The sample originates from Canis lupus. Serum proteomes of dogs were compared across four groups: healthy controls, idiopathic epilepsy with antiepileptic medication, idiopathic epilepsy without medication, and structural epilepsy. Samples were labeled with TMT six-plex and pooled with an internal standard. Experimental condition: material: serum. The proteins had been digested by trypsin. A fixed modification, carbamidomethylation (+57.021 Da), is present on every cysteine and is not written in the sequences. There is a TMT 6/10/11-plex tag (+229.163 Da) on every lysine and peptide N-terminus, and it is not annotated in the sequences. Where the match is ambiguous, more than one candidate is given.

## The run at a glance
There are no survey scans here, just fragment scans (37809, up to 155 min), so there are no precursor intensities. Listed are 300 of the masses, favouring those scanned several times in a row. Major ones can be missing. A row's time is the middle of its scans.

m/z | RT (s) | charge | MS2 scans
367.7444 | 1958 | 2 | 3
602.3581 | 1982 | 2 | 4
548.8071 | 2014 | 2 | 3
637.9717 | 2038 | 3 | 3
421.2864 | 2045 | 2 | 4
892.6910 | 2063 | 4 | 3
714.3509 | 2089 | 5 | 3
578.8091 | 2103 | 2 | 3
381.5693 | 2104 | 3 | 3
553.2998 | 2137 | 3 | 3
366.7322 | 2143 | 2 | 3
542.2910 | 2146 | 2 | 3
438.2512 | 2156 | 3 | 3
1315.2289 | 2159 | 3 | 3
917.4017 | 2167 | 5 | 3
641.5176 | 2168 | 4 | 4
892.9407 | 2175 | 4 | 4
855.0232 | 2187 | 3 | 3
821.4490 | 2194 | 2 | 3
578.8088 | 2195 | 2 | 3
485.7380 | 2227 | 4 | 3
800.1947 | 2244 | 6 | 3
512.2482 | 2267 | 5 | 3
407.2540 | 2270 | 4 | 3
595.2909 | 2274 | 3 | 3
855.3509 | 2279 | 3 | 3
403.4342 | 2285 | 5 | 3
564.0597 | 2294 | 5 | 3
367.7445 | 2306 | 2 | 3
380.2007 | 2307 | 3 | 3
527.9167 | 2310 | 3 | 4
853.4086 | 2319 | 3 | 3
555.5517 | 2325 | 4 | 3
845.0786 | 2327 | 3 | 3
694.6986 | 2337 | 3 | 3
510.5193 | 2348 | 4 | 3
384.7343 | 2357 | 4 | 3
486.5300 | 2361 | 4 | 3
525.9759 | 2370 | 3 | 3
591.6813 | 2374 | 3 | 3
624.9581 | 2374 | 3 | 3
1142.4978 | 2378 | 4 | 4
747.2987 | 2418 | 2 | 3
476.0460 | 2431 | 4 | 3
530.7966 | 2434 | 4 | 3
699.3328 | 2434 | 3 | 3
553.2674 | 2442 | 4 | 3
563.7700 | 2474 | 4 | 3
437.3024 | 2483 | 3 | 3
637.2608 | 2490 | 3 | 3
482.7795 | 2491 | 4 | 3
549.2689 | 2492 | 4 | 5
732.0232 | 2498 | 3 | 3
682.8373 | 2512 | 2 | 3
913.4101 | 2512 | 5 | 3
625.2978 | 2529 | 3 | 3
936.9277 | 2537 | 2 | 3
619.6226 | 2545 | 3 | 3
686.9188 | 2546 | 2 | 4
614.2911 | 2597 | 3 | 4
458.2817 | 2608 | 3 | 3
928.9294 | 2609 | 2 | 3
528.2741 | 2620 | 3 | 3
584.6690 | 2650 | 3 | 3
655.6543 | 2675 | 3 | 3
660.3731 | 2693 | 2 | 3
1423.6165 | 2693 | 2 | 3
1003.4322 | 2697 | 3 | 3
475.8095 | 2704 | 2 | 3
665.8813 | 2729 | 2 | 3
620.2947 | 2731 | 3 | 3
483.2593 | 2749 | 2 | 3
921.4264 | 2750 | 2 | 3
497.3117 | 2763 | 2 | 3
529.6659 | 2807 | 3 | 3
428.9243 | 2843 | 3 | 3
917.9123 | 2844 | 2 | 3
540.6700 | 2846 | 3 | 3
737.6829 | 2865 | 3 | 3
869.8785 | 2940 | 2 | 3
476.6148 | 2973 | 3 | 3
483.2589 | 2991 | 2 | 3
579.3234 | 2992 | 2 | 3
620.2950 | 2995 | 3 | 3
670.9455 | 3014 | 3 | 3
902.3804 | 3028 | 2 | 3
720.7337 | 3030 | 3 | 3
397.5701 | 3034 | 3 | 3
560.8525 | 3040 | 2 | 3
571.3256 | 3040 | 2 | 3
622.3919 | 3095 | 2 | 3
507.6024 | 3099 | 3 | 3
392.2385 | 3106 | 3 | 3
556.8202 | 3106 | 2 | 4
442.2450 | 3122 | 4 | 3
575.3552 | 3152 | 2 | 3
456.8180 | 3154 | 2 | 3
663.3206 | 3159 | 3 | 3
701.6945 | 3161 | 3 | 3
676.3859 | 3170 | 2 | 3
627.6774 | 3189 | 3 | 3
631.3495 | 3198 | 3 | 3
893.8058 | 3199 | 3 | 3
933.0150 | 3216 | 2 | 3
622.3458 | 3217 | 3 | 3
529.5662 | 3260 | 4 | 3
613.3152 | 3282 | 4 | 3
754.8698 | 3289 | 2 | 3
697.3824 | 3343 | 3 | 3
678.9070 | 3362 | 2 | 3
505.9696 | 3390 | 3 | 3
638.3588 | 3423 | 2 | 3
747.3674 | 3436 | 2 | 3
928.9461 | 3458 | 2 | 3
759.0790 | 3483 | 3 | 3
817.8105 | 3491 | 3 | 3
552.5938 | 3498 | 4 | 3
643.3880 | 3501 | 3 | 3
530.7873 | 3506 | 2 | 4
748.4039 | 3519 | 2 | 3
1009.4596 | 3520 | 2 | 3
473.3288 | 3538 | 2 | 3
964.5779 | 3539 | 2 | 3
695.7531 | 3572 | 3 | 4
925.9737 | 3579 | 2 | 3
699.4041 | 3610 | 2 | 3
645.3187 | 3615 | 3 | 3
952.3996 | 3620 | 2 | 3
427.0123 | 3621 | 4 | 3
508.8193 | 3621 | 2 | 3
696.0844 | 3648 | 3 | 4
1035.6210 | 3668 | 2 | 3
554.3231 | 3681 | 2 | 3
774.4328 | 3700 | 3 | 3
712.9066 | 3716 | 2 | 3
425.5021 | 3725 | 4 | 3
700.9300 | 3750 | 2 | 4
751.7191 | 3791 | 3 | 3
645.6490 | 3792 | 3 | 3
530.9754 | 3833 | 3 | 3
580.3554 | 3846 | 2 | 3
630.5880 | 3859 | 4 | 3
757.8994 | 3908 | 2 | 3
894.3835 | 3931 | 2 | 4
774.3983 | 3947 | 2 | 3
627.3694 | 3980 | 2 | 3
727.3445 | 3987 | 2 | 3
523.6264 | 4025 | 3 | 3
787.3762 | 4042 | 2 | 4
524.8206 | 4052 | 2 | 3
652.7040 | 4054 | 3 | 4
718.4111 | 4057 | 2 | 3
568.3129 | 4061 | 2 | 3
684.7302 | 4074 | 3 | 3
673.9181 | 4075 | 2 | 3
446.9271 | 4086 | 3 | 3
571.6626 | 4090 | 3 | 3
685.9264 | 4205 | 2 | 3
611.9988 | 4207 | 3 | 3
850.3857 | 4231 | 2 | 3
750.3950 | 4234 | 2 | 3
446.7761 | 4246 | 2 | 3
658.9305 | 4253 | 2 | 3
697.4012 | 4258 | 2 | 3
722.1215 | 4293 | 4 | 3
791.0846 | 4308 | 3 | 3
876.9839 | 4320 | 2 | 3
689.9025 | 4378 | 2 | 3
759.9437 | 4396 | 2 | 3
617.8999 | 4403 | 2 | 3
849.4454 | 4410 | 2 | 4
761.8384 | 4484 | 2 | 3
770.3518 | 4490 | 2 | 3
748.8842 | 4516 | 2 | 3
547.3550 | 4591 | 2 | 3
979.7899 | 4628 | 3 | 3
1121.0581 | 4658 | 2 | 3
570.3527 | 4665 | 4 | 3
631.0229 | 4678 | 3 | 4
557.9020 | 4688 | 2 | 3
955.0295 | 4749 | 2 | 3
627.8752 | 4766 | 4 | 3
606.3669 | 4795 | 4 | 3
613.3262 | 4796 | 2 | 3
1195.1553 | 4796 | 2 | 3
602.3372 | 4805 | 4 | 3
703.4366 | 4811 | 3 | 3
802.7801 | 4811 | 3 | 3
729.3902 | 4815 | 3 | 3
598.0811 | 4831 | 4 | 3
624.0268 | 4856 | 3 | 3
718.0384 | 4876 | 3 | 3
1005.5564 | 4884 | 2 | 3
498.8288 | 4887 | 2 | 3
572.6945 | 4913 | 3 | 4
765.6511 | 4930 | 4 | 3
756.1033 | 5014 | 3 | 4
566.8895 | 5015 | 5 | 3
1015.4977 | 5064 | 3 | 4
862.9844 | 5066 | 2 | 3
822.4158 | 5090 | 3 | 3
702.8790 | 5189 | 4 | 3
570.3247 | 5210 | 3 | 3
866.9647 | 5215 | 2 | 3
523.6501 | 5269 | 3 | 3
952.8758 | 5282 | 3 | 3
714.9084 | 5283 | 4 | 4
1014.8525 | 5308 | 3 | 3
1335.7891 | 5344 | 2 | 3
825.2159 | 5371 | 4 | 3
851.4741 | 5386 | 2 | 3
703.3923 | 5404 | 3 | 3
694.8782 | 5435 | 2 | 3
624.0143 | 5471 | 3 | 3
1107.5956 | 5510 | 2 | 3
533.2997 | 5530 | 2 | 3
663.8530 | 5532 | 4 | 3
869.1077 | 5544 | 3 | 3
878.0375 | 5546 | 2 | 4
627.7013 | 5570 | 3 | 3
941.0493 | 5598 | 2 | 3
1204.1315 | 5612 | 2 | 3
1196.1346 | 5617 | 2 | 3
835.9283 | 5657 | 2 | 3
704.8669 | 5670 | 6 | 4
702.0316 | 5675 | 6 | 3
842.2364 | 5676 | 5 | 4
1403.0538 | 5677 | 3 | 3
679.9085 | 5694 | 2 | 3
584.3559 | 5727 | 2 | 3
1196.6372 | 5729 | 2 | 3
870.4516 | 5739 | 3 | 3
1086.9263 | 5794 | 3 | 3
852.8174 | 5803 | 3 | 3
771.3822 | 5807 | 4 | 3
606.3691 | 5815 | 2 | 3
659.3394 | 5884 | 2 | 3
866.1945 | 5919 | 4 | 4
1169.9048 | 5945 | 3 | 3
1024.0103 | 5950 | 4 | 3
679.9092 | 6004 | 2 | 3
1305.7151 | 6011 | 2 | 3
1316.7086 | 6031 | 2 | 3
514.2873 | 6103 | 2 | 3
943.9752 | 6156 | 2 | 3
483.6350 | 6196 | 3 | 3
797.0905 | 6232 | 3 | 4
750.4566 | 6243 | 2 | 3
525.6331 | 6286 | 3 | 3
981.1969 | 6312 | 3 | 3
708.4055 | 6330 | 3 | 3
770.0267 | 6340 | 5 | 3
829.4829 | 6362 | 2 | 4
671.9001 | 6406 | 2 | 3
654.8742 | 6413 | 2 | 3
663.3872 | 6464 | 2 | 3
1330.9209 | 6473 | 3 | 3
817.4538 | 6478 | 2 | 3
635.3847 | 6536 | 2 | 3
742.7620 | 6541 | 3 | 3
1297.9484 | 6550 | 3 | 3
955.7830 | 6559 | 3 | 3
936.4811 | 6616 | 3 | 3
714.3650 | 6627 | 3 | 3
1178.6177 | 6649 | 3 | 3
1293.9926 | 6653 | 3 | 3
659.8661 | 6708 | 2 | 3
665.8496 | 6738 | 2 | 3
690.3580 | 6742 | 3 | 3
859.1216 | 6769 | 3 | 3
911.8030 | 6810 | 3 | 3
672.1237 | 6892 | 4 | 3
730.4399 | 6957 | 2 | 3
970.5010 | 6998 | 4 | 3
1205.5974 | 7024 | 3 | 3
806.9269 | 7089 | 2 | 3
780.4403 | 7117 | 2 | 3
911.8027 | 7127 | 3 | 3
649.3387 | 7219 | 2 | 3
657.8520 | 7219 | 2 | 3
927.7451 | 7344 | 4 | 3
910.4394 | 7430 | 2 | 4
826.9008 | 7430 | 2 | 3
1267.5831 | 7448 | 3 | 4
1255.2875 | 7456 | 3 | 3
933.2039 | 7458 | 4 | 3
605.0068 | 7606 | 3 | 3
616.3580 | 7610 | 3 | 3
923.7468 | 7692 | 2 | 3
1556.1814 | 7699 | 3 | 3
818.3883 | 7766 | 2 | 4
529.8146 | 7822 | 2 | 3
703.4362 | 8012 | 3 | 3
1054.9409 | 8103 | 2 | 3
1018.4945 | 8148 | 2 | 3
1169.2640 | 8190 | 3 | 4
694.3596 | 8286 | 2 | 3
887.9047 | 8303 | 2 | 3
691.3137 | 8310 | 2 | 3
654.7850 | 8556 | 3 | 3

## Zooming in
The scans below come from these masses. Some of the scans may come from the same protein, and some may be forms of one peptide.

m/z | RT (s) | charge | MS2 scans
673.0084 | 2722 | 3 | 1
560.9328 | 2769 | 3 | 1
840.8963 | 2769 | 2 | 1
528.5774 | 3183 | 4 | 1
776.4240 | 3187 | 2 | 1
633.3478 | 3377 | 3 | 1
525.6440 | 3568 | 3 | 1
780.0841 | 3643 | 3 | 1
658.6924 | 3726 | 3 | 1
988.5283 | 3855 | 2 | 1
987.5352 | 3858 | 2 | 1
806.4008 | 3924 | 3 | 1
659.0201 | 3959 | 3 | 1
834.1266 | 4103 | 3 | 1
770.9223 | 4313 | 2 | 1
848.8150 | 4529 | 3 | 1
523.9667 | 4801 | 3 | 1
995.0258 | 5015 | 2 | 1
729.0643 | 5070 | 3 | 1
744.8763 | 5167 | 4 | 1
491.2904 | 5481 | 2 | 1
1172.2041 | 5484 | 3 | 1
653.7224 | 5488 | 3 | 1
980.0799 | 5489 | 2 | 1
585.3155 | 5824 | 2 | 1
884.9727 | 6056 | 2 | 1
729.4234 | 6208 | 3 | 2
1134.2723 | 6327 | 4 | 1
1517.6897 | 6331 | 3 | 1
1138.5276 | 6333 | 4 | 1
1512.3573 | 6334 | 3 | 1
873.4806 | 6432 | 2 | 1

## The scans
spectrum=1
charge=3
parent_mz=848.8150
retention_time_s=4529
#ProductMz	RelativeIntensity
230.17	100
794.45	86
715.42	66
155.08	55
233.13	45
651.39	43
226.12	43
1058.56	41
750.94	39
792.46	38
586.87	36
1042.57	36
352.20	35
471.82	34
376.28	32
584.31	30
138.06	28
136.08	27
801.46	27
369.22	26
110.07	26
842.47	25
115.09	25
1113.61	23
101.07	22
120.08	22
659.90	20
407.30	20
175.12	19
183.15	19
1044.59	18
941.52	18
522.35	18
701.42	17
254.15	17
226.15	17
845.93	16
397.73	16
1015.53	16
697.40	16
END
Peaks accounted for:
  175.12 y1 +R
  369.22 y3 +PP
  584.31 y6 +GGT
  697.40 y7 +L
  794.45 y8 +P
  397.73 y8²⁺
  941.52 y9 +F
  1042.57 y10 +T
  1113.61 y11 +A
  407.30 b3²⁺ +KLL
  471.82 b4²⁺ +E
  522.35 b5²⁺ +T
  586.87 b6²⁺ +E
  651.39 b7²⁺ +E
  715.42 b8²⁺ +Q
  750.94 b9²⁺ +A
  801.46 b10²⁺ +T
  352.20 y3-NH3
  792.46 b10-H2O²⁺
  842.47 parent-NH3³⁺
  101.07 immonium Q
  120.08 immonium F
  230.17 whole tag
Interpretation: KLLETEEQATFPLGGTPPR via the M+2 peak (confidence 99%)

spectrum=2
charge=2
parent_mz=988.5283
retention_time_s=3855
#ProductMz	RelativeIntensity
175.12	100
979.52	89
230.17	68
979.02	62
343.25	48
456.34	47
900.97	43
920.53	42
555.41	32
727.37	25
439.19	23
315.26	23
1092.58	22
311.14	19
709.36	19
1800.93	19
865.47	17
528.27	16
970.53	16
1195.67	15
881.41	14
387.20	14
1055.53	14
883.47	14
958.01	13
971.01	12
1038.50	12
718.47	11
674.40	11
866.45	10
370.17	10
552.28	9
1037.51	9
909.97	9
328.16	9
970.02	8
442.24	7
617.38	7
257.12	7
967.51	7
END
Peaks accounted for:
  175.12 y1 +R
  387.20 y3 +PD
  727.37 y7
  883.47 y8 +R
  442.24 y8²⁺
  1055.53 y10 +GD
  528.27 y10²⁺
  343.25 b1 +L
  456.34 b2 +L
  555.41 b3 +V
  718.47 b4 +Y
  920.53 b6 +SD
  1092.58 b8 +GD
  1800.93 b15
  900.97 b15²⁺
  370.17 y3-NH3
  709.36 y7-H2O
  865.47 y8-H2O
  866.45 y8-NH3
  1037.51 y10-H2O
  1038.50 y10-NH3
  315.26 a1
  979.02 parent-H2O²⁺
  979.52 parent-NH3²⁺
  230.17 whole tag
Interpretation: LLVYSDGDRPSGVPDR via the M+1 peak (confidence 99%)

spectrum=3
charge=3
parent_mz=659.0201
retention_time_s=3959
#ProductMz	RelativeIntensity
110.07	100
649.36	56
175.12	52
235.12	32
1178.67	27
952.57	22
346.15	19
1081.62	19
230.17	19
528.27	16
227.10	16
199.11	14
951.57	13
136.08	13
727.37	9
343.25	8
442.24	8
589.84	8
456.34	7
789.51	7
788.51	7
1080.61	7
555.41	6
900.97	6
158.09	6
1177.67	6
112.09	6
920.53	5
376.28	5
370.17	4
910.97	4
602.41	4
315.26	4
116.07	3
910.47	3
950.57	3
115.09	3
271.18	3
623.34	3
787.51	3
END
Peaks accounted for:
  175.12 y1 +R
  727.37 y7
  442.24 y8²⁺ +R
  528.27 y10²⁺ +GD
  343.25 b1 +L
  456.34 b2 +L
  555.41 b3 +V
  920.53 b6 +YSD
  900.97 b15²⁺
  158.09 y1-NH3
  370.17 y3-NH3
  315.26 a1
  112.09 immonium R-NH3
  136.08 immonium Y
  230.17 whole tag
Interpretation: LLVYSDGDRPSGVPDR (confidence 90%)

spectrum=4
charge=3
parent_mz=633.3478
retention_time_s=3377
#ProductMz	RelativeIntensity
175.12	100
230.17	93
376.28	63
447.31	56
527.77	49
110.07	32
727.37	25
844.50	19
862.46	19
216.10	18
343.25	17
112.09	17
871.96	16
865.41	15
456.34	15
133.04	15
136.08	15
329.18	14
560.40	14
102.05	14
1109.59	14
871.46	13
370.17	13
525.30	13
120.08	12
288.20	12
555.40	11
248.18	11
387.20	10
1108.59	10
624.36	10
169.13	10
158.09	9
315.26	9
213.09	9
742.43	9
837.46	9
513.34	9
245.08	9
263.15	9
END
Peaks accounted for:
  175.12 y1 +R
  387.20 y3 +PD
  727.37 y7
  527.77 y10²⁺ +GNR
  343.25 b1 +L
  456.34 b2 +L
  555.40 b3 +V
  844.50 b6 +SSD
  862.46 b15²⁺
  158.09 y1-NH3
  370.17 y3-NH3
  315.26 a1
  112.09 immonium R-NH3
  230.17 whole tag
Interpretation: LLVSSDGNRPSGVPDR (confidence 40%); else something else (confidence 60%)

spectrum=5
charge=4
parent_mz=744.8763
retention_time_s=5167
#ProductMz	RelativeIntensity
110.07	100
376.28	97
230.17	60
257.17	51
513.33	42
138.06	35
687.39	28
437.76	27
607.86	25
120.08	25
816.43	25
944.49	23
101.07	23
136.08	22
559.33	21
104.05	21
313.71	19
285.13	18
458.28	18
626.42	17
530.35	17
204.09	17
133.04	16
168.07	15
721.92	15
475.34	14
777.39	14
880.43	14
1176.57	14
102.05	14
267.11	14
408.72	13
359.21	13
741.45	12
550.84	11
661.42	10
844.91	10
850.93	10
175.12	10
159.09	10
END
Peaks accounted for: no assignments
Interpretation: no peptide assigned

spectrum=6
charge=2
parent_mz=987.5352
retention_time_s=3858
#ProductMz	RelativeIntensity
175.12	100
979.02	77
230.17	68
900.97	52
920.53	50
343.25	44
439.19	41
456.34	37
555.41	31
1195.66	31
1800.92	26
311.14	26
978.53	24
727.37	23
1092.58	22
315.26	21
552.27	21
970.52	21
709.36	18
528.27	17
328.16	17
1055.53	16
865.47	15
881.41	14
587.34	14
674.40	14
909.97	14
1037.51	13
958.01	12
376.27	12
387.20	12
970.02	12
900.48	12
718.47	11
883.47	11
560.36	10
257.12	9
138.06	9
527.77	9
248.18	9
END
Peaks accounted for:
  175.12 y1 +R
  387.20 y3 +PD
  727.37 y7
  883.47 y8 +R
  527.77 y10²⁺ +GN
  343.25 b1 +L
  456.34 b2 +L
  555.41 b3 +V
  718.47 b4 +Y
  920.53 b6 +SD
  900.48 b15²⁺
  709.36 y7-H2O
  865.47 y8-H2O
  1037.51 y10-NH3
  315.26 a1
  978.53 parent-H2O²⁺
  979.02 parent-NH3²⁺
  230.17 whole tag
Interpretation: LLVYSDGNRPSGVPDR (confidence 99%)

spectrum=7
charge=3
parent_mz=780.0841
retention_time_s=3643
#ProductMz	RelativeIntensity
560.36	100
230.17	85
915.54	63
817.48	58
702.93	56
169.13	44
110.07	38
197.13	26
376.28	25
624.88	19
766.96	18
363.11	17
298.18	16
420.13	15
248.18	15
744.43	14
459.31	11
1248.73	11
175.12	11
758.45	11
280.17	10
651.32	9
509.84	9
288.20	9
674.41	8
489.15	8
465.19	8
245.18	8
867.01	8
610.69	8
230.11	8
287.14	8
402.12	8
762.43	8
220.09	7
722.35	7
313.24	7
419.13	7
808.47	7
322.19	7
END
Peaks accounted for: no assignments
Interpretation: unknown

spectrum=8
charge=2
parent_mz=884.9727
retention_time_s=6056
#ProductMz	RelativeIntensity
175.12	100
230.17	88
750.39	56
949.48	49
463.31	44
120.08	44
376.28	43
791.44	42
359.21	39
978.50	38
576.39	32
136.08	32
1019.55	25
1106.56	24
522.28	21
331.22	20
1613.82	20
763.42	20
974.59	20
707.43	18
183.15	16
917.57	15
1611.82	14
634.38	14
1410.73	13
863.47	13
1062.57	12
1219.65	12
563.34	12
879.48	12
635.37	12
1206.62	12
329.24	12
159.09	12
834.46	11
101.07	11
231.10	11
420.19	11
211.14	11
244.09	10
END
Peaks accounted for:
  175.12 y1 +R
  791.44 y6
  1019.55 y8 +ID
  1410.73 y11 +YLD
  359.21 b1 +E
  522.28 b2 +Y
  750.39 b4 +LD
  863.47 b5 +I
  978.50 b6 +D
  1106.56 b7 +Q
  1219.65 b8 +L
  420.19 y3-NH3
  331.22 a1
  244.09 internal DQ
  101.07 immonium Q
  120.08 immonium F
  136.08 immonium Y
  230.17 whole tag
Interpretation: EYLDIDQLIFDR (confidence 99%)
Further peaks fit a co-eluting peptide: VFSAEADLSGITEEGPLMLSK, 3+, precursor 884.81. Ions: y1 376.28, y2 463.31, b3 563.34, y3 576.39, b4 634.38, y4 707.43, b5 763.42, b6 834.46, y6 917.57, b7 949.48, y7 974.59, b8 1062.57, b10 1206.62

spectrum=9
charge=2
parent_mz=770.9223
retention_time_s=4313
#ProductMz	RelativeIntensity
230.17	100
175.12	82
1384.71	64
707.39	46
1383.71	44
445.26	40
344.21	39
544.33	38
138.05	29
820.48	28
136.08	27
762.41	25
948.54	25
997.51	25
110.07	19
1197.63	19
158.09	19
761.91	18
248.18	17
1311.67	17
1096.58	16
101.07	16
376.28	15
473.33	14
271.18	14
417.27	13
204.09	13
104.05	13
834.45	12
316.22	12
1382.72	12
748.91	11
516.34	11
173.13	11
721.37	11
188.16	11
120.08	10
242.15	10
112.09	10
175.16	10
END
Peaks accounted for:
  175.12 y1 +R
  721.37 y6
  834.45 y7 +L
  997.51 y8 +Y
  1096.58 y9 +V
  1197.63 y10 +T
  344.21 b1 +N
  445.26 b2 +T
  544.33 b3 +V
  707.39 b4 +Y
  820.48 b5 +L
  948.54 b6 +Q
  158.09 y1-NH3
  271.18 y2-NH3
  316.22 a1
  417.27 a2
  516.34 a3
  761.91 parent-H2O²⁺
  762.41 parent-NH3²⁺
  242.15 internal LQ
  101.07 immonium Q
  104.05 immonium M
  112.09 immonium R-NH3
  136.08 immonium Y
  230.17 whole tag
Interpretation: NTVYLQMSSLR (confidence 75%); else something else (confidence 25%)

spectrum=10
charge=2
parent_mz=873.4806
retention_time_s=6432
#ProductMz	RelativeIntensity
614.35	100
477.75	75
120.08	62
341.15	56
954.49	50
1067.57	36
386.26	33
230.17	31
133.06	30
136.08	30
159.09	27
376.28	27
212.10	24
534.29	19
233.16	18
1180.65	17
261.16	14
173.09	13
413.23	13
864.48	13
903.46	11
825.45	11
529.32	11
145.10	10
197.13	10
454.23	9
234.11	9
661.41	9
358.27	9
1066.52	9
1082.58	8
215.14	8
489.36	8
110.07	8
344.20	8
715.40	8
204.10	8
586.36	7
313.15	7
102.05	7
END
Peaks accounted for: no assignments
Interpretation: no peptide assigned

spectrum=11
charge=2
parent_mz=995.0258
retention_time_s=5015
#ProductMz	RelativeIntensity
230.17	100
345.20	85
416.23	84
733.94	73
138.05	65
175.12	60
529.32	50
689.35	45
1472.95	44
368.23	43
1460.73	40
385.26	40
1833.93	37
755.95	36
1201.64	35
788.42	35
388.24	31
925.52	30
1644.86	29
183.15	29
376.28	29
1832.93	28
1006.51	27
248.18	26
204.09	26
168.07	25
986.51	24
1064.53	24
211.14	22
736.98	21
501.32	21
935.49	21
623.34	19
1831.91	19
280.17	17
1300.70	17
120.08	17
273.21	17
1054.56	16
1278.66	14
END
Peaks accounted for:
  175.12 y1 +R
  385.26 y3 +PL
  925.52 y8
  1054.56 y9 +E
  1201.64 y10 +F
  1300.70 y11 +V
  1460.73 y12 +C
  1644.86 y14 +AI
  345.20 b1 +D
  416.23 b2 +A
  529.32 b3 +I
  689.35 b4 +C
  788.42 b5 +V
  935.49 b6 +F
  1064.53 b7 +E
  368.23 y3-NH3
  388.24 a2
  501.32 a3
  986.51 parent-NH3²⁺
  183.15 internal LP-CO
  211.14 internal LP
  120.08 immonium F
  230.17 whole tag
Interpretation: DAICVFEQNQGLPLR (confidence 99%)

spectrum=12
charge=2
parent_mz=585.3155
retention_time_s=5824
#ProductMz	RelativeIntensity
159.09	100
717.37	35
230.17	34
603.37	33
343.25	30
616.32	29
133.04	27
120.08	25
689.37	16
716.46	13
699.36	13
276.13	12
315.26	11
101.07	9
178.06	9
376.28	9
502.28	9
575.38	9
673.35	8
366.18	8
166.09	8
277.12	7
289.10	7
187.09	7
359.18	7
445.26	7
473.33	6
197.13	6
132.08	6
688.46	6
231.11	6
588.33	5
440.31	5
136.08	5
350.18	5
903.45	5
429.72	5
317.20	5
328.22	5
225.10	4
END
Peaks accounted for:
  166.09 y1 +F
  343.25 b1 +L
  440.31 b2 +P
  603.37 b3 +Y
  716.46 b4 +I
  276.13 y2-H2O
  277.12 y2-NH3
  315.26 a1
  575.38 a3
  688.46 a4
  101.07 immonium Q
  120.08 immonium F
  133.04 immonium C(cam)
  136.08 immonium Y
  230.17 whole tag
Interpretation: LPYICQF (confidence 95%)

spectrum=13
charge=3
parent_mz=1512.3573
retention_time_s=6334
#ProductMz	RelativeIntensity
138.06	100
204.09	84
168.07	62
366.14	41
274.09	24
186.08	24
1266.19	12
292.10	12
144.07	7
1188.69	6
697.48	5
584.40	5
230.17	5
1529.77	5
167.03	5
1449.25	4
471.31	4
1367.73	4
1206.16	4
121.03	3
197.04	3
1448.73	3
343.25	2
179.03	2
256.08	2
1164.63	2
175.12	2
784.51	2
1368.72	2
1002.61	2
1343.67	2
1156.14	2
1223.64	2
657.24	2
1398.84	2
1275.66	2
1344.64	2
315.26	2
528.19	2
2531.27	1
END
Peaks accounted for:
  175.12 y1 +R
  343.25 b1 +I
  471.31 b2 +Q
  584.40 b3 +L
  697.48 b4 +L
  784.51 b5 +S
  1002.61 b7 +FA
  1188.69 b9 +GE
  1398.84 b11 +PL
  315.26 a1
  138.06 ox HexNAc fragment
  144.07 ox HexNAc fragment
  168.07 ox HexNAc-2H2O
  186.08 ox HexNAc-H2O
  204.09 ox HexNAc
  274.09 ox NeuAc-H2O
  292.10 ox NeuAc
  366.14 ox HexHexNAc
  528.19 ox Hex2HexNAc
  657.24 ox HexHexNAcNeuAc
  1164.63 Y0²⁺
  1266.19 Y1²⁺
  1367.73 Y2²⁺
  1448.73 Y3²⁺
  1529.77 Y4²⁺
  230.17 whole tag
Interpretation: IQLLSFAGEPLPQN(HexNAc4Hex5NeuAc2)SSLER via the M+2 peak (confidence 90%)

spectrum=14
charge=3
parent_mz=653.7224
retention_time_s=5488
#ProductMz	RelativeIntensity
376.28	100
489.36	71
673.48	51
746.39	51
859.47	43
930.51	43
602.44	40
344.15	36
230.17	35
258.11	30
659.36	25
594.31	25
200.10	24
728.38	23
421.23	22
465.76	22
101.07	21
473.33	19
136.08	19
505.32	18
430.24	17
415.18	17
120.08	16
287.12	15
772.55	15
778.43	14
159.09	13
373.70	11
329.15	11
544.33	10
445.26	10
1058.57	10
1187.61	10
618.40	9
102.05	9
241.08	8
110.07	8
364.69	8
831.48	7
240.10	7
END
Peaks accounted for:
  376.28 y1 +K
  489.36 y2 +L
  602.44 y3 +L
  673.48 y4 +A
  772.55 y5 +V
  445.26 b2 +SQ
  544.33 b3 +V
  659.36 b4 +D
  746.39 b5 +S
  859.47 b6 +L
  930.51 b7 +A
  1058.57 b8 +Q
  1187.61 b9 +E
  728.38 b5-H2O
  831.48 a6
  200.10 internal AQ
  240.10 internal QE-H2O
  258.11 internal QE
  329.15 internal AQE
  101.07 immonium Q
  102.05 immonium E
  230.17 whole tag
Interpretation: SQVDSLAQEVALLK (confidence 99%)

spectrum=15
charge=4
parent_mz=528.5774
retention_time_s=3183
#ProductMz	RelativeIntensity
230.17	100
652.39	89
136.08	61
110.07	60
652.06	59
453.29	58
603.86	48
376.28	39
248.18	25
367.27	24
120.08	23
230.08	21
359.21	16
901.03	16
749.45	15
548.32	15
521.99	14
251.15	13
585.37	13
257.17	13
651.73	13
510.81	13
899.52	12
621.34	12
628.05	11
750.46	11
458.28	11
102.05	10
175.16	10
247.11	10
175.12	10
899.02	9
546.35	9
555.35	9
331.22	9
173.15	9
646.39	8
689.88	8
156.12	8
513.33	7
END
Peaks accounted for: no assignments
Interpretation: unknown

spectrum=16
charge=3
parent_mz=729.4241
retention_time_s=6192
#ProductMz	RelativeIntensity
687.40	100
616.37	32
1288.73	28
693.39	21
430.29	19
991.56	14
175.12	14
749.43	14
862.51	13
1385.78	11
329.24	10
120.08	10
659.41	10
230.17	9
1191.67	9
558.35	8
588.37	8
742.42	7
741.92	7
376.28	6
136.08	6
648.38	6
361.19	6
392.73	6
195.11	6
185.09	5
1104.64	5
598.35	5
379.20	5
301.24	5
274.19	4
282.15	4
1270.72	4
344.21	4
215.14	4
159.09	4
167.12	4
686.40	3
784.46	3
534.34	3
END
Peaks accounted for: no assignments
Interpretation: not identified

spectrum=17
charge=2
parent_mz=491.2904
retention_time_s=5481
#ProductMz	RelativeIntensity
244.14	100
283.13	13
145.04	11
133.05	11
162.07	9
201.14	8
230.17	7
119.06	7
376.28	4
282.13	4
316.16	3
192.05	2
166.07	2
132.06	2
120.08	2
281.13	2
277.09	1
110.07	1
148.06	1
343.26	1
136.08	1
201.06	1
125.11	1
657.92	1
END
Peaks accounted for: no assignments
Interpretation: no confident match

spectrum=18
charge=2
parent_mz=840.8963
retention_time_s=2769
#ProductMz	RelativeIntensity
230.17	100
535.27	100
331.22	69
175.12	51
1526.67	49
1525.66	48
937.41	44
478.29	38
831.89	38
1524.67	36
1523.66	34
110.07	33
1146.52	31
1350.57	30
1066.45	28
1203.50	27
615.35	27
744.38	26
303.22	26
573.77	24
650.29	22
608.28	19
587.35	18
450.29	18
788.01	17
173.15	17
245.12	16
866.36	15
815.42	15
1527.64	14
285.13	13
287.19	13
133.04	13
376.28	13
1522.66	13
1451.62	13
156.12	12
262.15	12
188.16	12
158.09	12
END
Peaks accounted for:
  175.12 y1 +R
  262.15 y2 +S
  535.27 y4 +CI
  650.29 y5 +D
  866.36 y7 +SE
  937.41 y8 +A
  1066.45 y9 +E
  1203.50 y10 +H
  1350.57 y11 +F
  331.22 b1 +T
  478.29 b2 +F
  615.35 b3 +H
  744.38 b4 +E
  815.42 b5 +A
  1146.52 b8 +SED
  573.77 b8²⁺
  158.09 y1-NH3
  245.12 y2-NH3
  303.22 a1
  450.29 a2
  587.35 a3
  831.89 parent-H2O²⁺
  285.13 internal FH
  110.07 immonium H
  133.04 immonium C(cam)
  230.17 whole tag
Interpretation: TFHEASEDCISR (confidence 99%)

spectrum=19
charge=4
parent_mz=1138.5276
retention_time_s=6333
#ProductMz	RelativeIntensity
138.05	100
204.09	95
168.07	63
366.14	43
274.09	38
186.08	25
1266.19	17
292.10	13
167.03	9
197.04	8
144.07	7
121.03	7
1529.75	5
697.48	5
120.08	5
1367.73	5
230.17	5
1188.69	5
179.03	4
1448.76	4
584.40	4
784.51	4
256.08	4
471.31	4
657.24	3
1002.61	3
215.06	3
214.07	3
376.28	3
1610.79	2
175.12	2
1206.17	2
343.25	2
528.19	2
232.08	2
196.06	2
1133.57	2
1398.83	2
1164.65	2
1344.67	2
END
Peaks accounted for:
  175.12 y1 +R
  343.25 b1 +I
  471.31 b2 +Q
  584.40 b3 +L
  697.48 b4 +L
  784.51 b5 +S
  1002.61 b7 +FA
  1188.69 b9 +GE
  1398.83 b11 +PL
  138.05 ox HexNAc fragment
  144.07 ox HexNAc fragment
  168.07 ox HexNAc-2H2O
  186.08 ox HexNAc-H2O
  204.09 ox HexNAc
  366.14 ox HexHexNAc
  528.19 ox Hex2HexNAc
  1164.65 Y0²⁺
  1266.19 Y1²⁺
  1367.73 Y2²⁺
  1448.76 Y3²⁺
  1529.75 Y4²⁺
  1610.79 Y5²⁺
  120.08 immonium F
  230.17 whole tag
Interpretation: IQLLSFAGEPLPQNSSLER, glycosylated (about 2223 Da of glycan, composition uncertain) (confidence 90%)

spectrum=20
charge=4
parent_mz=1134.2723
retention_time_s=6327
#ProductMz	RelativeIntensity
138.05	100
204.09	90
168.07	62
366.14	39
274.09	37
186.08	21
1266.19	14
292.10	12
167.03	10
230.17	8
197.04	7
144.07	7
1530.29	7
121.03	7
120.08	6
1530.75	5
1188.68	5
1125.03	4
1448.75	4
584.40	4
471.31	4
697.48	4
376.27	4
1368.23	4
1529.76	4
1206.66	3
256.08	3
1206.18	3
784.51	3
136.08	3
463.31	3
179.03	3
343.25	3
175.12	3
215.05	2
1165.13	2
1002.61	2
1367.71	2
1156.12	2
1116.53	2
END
Peaks accounted for:
  175.12 y1 +R
  343.25 b1 +I
  471.31 b2 +Q
  584.40 b3 +L
  697.48 b4 +L
  784.51 b5 +S
  1002.61 b7 +FA
  1188.68 b9 +GE
  138.05 ox HexNAc fragment
  144.07 ox HexNAc fragment
  168.07 ox HexNAc-2H2O
  186.08 ox HexNAc-H2O
  204.09 ox HexNAc
  274.09 ox NeuAc-H2O
  292.10 ox NeuAc
  366.14 ox HexHexNAc
  1266.19 Y1²⁺
  1367.71 Y2²⁺
  1448.75 Y3²⁺
  1529.76 Y4²⁺
  120.08 immonium F
  230.17 whole tag
Interpretation: IQLLSFAGEPLPQN(HexNAc4Hex5NeuAc2)SSLER via the M+1 peak (confidence 90%)

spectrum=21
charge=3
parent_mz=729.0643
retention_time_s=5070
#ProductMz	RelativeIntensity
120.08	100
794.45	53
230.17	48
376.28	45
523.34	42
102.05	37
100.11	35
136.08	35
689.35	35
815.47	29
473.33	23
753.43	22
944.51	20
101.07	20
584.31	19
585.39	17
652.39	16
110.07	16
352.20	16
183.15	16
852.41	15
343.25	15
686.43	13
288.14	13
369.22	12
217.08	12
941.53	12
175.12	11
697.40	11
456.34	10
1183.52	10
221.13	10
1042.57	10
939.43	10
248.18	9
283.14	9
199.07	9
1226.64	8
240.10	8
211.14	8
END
Peaks accounted for:
  175.12 y1 +R
  369.22 y3 +PP
  584.31 y6 +GGT
  697.40 y7 +L
  794.45 y8 +P
  941.53 y9 +F
  1042.57 y10 +T
  343.25 b1 +L
  456.34 b2 +L
  686.43 b4 +ET
  815.47 b5 +E
  944.51 b6 +E
  352.20 y3-NH3
  1226.64 b9-H2O
  183.15 internal PL-CO
  211.14 internal PL
  101.07 immonium Q
  102.05 immonium E
  120.08 immonium F
  230.17 whole tag
Interpretation: LLETEEQATFPLGGTPPR (confidence 99%)

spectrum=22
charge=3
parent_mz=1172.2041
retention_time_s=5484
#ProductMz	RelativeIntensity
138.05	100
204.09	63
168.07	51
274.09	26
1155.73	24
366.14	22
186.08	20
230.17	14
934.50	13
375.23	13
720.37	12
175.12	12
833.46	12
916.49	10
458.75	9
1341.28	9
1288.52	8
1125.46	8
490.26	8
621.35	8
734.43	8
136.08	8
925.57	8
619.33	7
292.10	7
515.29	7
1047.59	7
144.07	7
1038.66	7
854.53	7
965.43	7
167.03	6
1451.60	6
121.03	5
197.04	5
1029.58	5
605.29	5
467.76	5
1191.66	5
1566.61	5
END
Peaks accounted for: no assignments
Interpretation: no peptide assigned

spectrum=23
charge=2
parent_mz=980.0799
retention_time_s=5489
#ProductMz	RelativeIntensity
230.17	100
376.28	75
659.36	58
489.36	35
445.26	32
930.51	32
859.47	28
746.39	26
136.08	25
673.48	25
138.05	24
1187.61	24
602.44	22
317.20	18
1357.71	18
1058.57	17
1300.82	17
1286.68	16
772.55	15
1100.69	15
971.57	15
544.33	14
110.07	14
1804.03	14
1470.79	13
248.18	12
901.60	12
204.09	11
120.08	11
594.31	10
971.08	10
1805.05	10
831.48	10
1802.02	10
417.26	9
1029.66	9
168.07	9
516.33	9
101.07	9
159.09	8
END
The same neutral mass as scan 14, in a different charge state and at about the same time. Recurring here: that scan's b7, b8, b9, y1, y2, y3, y4 and y5.
Peaks accounted for:
  376.28 y1 +K
  489.36 y2 +L
  602.44 y3 +L
  673.48 y4 +A
  772.55 y5 +V
  901.60 y6 +E
  1029.66 y7 +Q
  1100.69 y8 +A
  1300.82 y10 +SL
  317.20 b1 +S
  445.26 b2 +Q
  544.33 b3 +V
  659.36 b4 +D
  746.39 b5 +S
  859.47 b6 +L
  930.51 b7 +A
  1058.57 b8 +Q
  1187.61 b9 +E
  1286.68 b10 +V
  1357.71 b11 +A
  1470.79 b12 +L
  417.26 a2
  516.33 a3
  831.48 a6
  971.08 parent-H2O²⁺
  971.57 parent-NH3²⁺
  101.07 immonium Q
  230.17 whole tag
Interpretation: SQVDSLAQEVALLK (confidence 99%)

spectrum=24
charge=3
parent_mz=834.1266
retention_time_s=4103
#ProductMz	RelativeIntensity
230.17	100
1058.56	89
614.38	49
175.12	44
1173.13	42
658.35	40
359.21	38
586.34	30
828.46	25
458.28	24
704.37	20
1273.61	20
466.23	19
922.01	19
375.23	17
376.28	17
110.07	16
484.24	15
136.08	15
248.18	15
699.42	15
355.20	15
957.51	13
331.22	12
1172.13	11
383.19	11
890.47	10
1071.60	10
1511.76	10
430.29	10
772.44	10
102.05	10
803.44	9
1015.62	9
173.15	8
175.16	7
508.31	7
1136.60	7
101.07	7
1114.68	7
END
Peaks accounted for:
  175.12 y1 +R
  375.23 y3 +SL
  772.44 y13²⁺
  359.21 b1 +E
  458.28 b2 +V
  586.34 b3 +Q
  699.42 b4 +L
  828.46 b5 +E
  957.51 b6 +E
  331.22 a1
  430.29 a2
  101.07 immonium Q
  102.05 immonium E
  230.17 whole tag
Interpretation: EVQLEESGEDLVKPGGSLR (confidence 40%); else something else (confidence 60%)

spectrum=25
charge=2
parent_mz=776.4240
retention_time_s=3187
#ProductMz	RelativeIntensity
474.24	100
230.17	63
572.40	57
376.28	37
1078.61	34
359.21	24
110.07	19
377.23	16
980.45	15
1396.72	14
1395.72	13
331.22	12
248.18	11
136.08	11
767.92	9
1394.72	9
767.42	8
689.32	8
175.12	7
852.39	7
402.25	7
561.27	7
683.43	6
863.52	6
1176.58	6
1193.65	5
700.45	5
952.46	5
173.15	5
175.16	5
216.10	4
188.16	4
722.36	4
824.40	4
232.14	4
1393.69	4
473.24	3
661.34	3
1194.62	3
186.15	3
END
Peaks accounted for: no assignments
Interpretation: no confident match

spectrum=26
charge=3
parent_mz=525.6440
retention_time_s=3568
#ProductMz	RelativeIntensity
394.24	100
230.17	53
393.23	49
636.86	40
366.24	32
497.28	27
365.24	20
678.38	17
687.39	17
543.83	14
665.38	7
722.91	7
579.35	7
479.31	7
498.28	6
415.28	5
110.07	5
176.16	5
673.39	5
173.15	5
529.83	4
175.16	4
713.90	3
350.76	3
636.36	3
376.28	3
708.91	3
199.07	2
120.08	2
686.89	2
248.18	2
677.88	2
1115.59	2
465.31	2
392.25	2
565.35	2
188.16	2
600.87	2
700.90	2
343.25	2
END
Peaks accounted for:
  343.25 b1 +L
  350.76 b2²⁺ +K
  415.28 b3²⁺ +E
  600.87 b6²⁺ +ELE
  665.38 b7²⁺ +E
  700.90 b8²⁺ +A
  230.17 whole tag
Interpretation: LKEELEEAR (confidence 55%); else something else (confidence 45%)

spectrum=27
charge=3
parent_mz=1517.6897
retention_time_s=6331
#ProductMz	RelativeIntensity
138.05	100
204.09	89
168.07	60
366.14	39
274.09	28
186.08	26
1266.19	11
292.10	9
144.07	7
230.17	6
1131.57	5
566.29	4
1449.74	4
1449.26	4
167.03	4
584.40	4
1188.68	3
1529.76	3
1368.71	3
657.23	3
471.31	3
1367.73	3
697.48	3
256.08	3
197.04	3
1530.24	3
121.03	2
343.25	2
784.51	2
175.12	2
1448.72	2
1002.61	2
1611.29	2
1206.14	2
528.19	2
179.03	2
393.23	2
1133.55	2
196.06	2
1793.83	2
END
Peaks accounted for:
  175.12 y1 +R
  343.25 b1 +I
  471.31 b2 +Q
  584.40 b3 +L
  697.48 b4 +L
  784.51 b5 +S
  1002.61 b7 +FA
  1188.68 b9 +GE
  138.05 ox HexNAc fragment
  144.07 ox HexNAc fragment
  168.07 ox HexNAc-2H2O
  186.08 ox HexNAc-H2O
  204.09 ox HexNAc
  366.14 ox HexHexNAc
  528.19 ox Hex2HexNAc
  1266.19 Y1²⁺
  1367.73 Y2²⁺
  1529.76 Y4²⁺
  230.17 whole tag
Interpretation: IQLLSFAGEPLPQNSSLER plus an N-glycan near 2223 Da; its composition is open (confidence 90%)

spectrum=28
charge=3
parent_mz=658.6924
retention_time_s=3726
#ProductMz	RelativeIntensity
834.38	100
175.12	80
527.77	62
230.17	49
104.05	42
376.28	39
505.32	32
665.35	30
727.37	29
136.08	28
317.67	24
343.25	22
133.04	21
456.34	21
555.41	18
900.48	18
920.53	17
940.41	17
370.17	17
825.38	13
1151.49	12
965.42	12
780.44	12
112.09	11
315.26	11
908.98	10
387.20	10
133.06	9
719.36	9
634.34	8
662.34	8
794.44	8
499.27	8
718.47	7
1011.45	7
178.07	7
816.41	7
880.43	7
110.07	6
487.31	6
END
Same neutral mass as scan 6, in a different charge state, but 2 min earlier. The peaks in common include that scan's b3, b4, b6, b15²⁺, y1, y3, y7 and y10²⁺.
Peaks accounted for:
  175.12 y1 +R
  387.20 y3 +PD
  727.37 y7
  527.77 y10²⁺ +GNR
  816.41 y15²⁺
  343.25 b1 +L
  456.34 b2 +L
  555.41 b3 +V
  718.47 b4 +Y
  920.53 b6 +SD
  794.44 b13²⁺
  900.48 b15²⁺ +PD
  370.17 y3-NH3
  315.26 a1
  112.09 immonium R-NH3
  136.08 immonium Y
  230.17 whole tag
Interpretation: LLVYSDGNRPSGVPDR (confidence 99%)

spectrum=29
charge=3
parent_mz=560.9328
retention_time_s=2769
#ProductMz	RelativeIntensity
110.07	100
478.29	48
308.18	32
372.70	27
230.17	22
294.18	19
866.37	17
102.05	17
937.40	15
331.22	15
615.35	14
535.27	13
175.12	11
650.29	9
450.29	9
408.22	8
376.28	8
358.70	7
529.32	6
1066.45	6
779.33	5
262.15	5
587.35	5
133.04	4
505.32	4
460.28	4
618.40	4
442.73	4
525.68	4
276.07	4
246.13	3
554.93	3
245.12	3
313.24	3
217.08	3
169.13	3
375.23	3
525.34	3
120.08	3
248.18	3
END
The same neutral mass as scan 18, at another charge and at about the same time. The peaks in common include scan 18's b3, y1, y2, y4, y5, y7, y8 and y9.
Peaks accounted for:
  175.12 y1 +R
  262.15 y2 +S
  375.23 y3 +I
  535.27 y4 +C
  650.29 y5 +D
  779.33 y6 +E
  866.37 y7 +S
  937.40 y8 +A
  1066.45 y9 +E
  331.22 b1 +T
  478.29 b2 +F
  615.35 b3 +H
  308.18 b3²⁺
  372.70 b4²⁺ +E
  408.22 b5²⁺ +A
  245.12 y2-NH3
  460.28 b2-H2O
  442.73 b6-H2O²⁺
  450.29 a2
  587.35 a3
  554.93 parent-H2O³⁺
  217.08 internal SE
  276.07 internal DC
  102.05 immonium E
  110.07 immonium H
  120.08 immonium F
  133.04 immonium C(cam)
  230.17 whole tag
Interpretation: TFHEASEDCISR (confidence 99%)

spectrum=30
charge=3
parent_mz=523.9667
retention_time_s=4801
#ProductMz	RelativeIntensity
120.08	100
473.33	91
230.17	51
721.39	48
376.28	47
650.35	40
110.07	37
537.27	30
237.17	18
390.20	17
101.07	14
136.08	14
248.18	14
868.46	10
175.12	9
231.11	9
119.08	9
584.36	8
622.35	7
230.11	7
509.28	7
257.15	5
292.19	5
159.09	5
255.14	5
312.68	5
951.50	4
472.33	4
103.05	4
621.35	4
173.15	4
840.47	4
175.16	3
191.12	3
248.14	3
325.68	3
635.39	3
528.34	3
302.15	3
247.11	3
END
Peaks accounted for:
  376.28 y1 +K
  473.33 y2 +P
  237.17 y2²⁺
  390.20 b1 +C
  537.27 b2 +F
  650.35 b3 +L
  721.39 b4 +A
  868.46 b5 +F
  584.36 y3-NH3
  951.50 b6-H2O
  509.28 a2
  622.35 a3
  840.47 a5
  230.11 internal TQ
  101.07 immonium Q
  120.08 immonium F
  230.17 whole tag
Interpretation: CFLAFTQPK (confidence 99%)

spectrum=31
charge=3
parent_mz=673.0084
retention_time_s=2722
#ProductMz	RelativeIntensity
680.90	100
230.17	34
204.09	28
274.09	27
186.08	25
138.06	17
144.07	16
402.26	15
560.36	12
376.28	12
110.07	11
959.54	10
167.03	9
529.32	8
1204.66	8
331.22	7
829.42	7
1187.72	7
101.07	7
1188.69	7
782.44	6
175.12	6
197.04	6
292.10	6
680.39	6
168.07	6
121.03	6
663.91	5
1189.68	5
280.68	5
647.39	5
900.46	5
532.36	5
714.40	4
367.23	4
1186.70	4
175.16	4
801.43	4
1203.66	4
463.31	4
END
Peaks accounted for: no assignments
Interpretation: no reliable match

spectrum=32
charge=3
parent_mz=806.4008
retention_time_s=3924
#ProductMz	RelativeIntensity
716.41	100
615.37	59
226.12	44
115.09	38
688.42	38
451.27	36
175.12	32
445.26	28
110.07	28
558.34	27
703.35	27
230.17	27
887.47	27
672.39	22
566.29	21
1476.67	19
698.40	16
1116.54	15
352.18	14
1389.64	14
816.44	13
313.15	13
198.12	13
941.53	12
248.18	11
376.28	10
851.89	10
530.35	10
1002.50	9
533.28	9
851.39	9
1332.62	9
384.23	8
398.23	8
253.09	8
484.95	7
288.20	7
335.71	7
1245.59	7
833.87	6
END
Peaks accounted for:
  175.12 y1 +R
  288.20 y2 +L
  451.27 y3 +Y
  566.29 y4 +D
  703.35 y5 +H
  352.18 y5²⁺
  816.44 y6 +L
  887.47 y7 +A
  1002.50 y8 +D
  1116.54 y9 +N
  1245.59 y10 +E
  1332.62 y11 +S
  1389.64 y12 +G
  1476.67 y13 +S
  851.39 y15²⁺ +PQ
  445.26 b3 +GGT
  558.34 b4 +L
  615.37 b5 +G
  716.41 b6 +T
  941.53 b8 +PQ
  698.40 b6-H2O
  530.35 a4
  688.42 a6
  198.12 internal PQ-CO
  226.12 internal PQ
  253.09 internal HD
  313.15 internal PQS
  110.07 immonium H
  230.17 whole tag
  851.89 y15²⁺+i
Interpretation: GGTLGTPQSGSENDALHDYLR (confidence 99%)

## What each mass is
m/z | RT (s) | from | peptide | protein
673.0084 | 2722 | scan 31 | unknown | -
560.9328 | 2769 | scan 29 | TFHEASEDCISR | CLEC3B
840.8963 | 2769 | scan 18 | TFHEASEDCISR | CLEC3B
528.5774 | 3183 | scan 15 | unknown | -
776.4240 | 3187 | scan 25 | unknown | -
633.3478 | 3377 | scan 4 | LLVSSDGNRPSGVPDR (only a guess) | -
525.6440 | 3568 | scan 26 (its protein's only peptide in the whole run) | LKEELEEAR (uncertain) | EIF4G1, if the peptide is right (rests on one peptide)
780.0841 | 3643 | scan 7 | unknown | -
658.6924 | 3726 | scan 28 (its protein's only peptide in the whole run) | LLVYSDGNRPSGVPDR | Ig-like domain-containing protein (A0A8P0P310) (rests on one peptide)
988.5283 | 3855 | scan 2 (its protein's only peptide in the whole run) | LLVYSDGDRPSGVPDR via the M+1 peak | Ig-like domain-containing protein (A0A8C0P0P9) (rests on one peptide)
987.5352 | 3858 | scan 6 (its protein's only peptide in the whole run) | LLVYSDGNRPSGVPDR | Ig-like domain-containing protein (A0A8P0P310) (rests on one peptide)
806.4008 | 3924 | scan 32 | GGTLGTPQSGSENDALHDYLR | CLEC3B
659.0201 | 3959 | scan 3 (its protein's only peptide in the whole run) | LLVYSDGDRPSGVPDR | Ig-like domain-containing protein (A0A8C0P0P9) (rests on one peptide)
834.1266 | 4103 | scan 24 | EVQLEESGEDLVKPGGSLR (only a guess) | -
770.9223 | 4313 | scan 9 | NTVYLQMSSLR (uncertain) | -
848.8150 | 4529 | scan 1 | KLLETEEQATFPLGGTPPR via the M+2 peak | Amine oxidase (A0A8C0RAG5)
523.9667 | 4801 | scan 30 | CFLAFTQPK | CLEC3B
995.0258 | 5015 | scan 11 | DAICVFEQNQGLPLR | Amine oxidase (A0A8C0RAG5)
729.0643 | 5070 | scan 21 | LLETEEQATFPLGGTPPR | Amine oxidase (A0A8C0RAG5)
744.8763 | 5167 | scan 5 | unknown | -
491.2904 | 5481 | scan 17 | unknown | -
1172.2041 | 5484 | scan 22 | unknown | -
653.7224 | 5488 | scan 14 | SQVDSLAQEVALLK | CLEC3B
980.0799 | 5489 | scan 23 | SQVDSLAQEVALLK | CLEC3B
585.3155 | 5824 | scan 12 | LPYICQF | CLEC3B
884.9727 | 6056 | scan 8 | EYLDIDQLIFDR | Amine oxidase (A0A8C0RAG5)
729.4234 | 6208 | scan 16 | unknown | -
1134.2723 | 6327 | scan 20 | IQLLSFAGEPLPQN(HexNAc4Hex5NeuAc2)SSLER via the M+1 peak | Amine oxidase (A0A8C0RAG5)
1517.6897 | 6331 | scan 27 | IQLLSFAGEPLPQNSSLER, glycosylated (about 2223 Da of glycan, composition uncertain) | Amine oxidase (A0A8C0RAG5)
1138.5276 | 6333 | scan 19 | IQLLSFAGEPLPQNSSLER with an N-glycan of about 2223 Da, composition not settled | Amine oxidase (A0A8C0RAG5)
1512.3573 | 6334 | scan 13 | IQLLSFAGEPLPQN(HexNAc4Hex5NeuAc2)SSLER via the M+2 peak | Amine oxidase (A0A8C0RAG5)
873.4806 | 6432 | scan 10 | unknown | -

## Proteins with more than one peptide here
- Scans 1, 8, 11, 13, 19, 20, 21 and 27: 5 peptides of Amine oxidase (A0A8C0RAG5). These scans cover residues 226-237, 478-492, 618-636 and 656-674 of its 814 residues.
- Scans 12, 14, 18, 23, 29, 30 and 32: 5 peptides of C-type lectin domain family 3 member B (CLEC3B, A0A8C0N269). These scans cover residues 49-62, 81-122 and 193-199 of its 202 residues.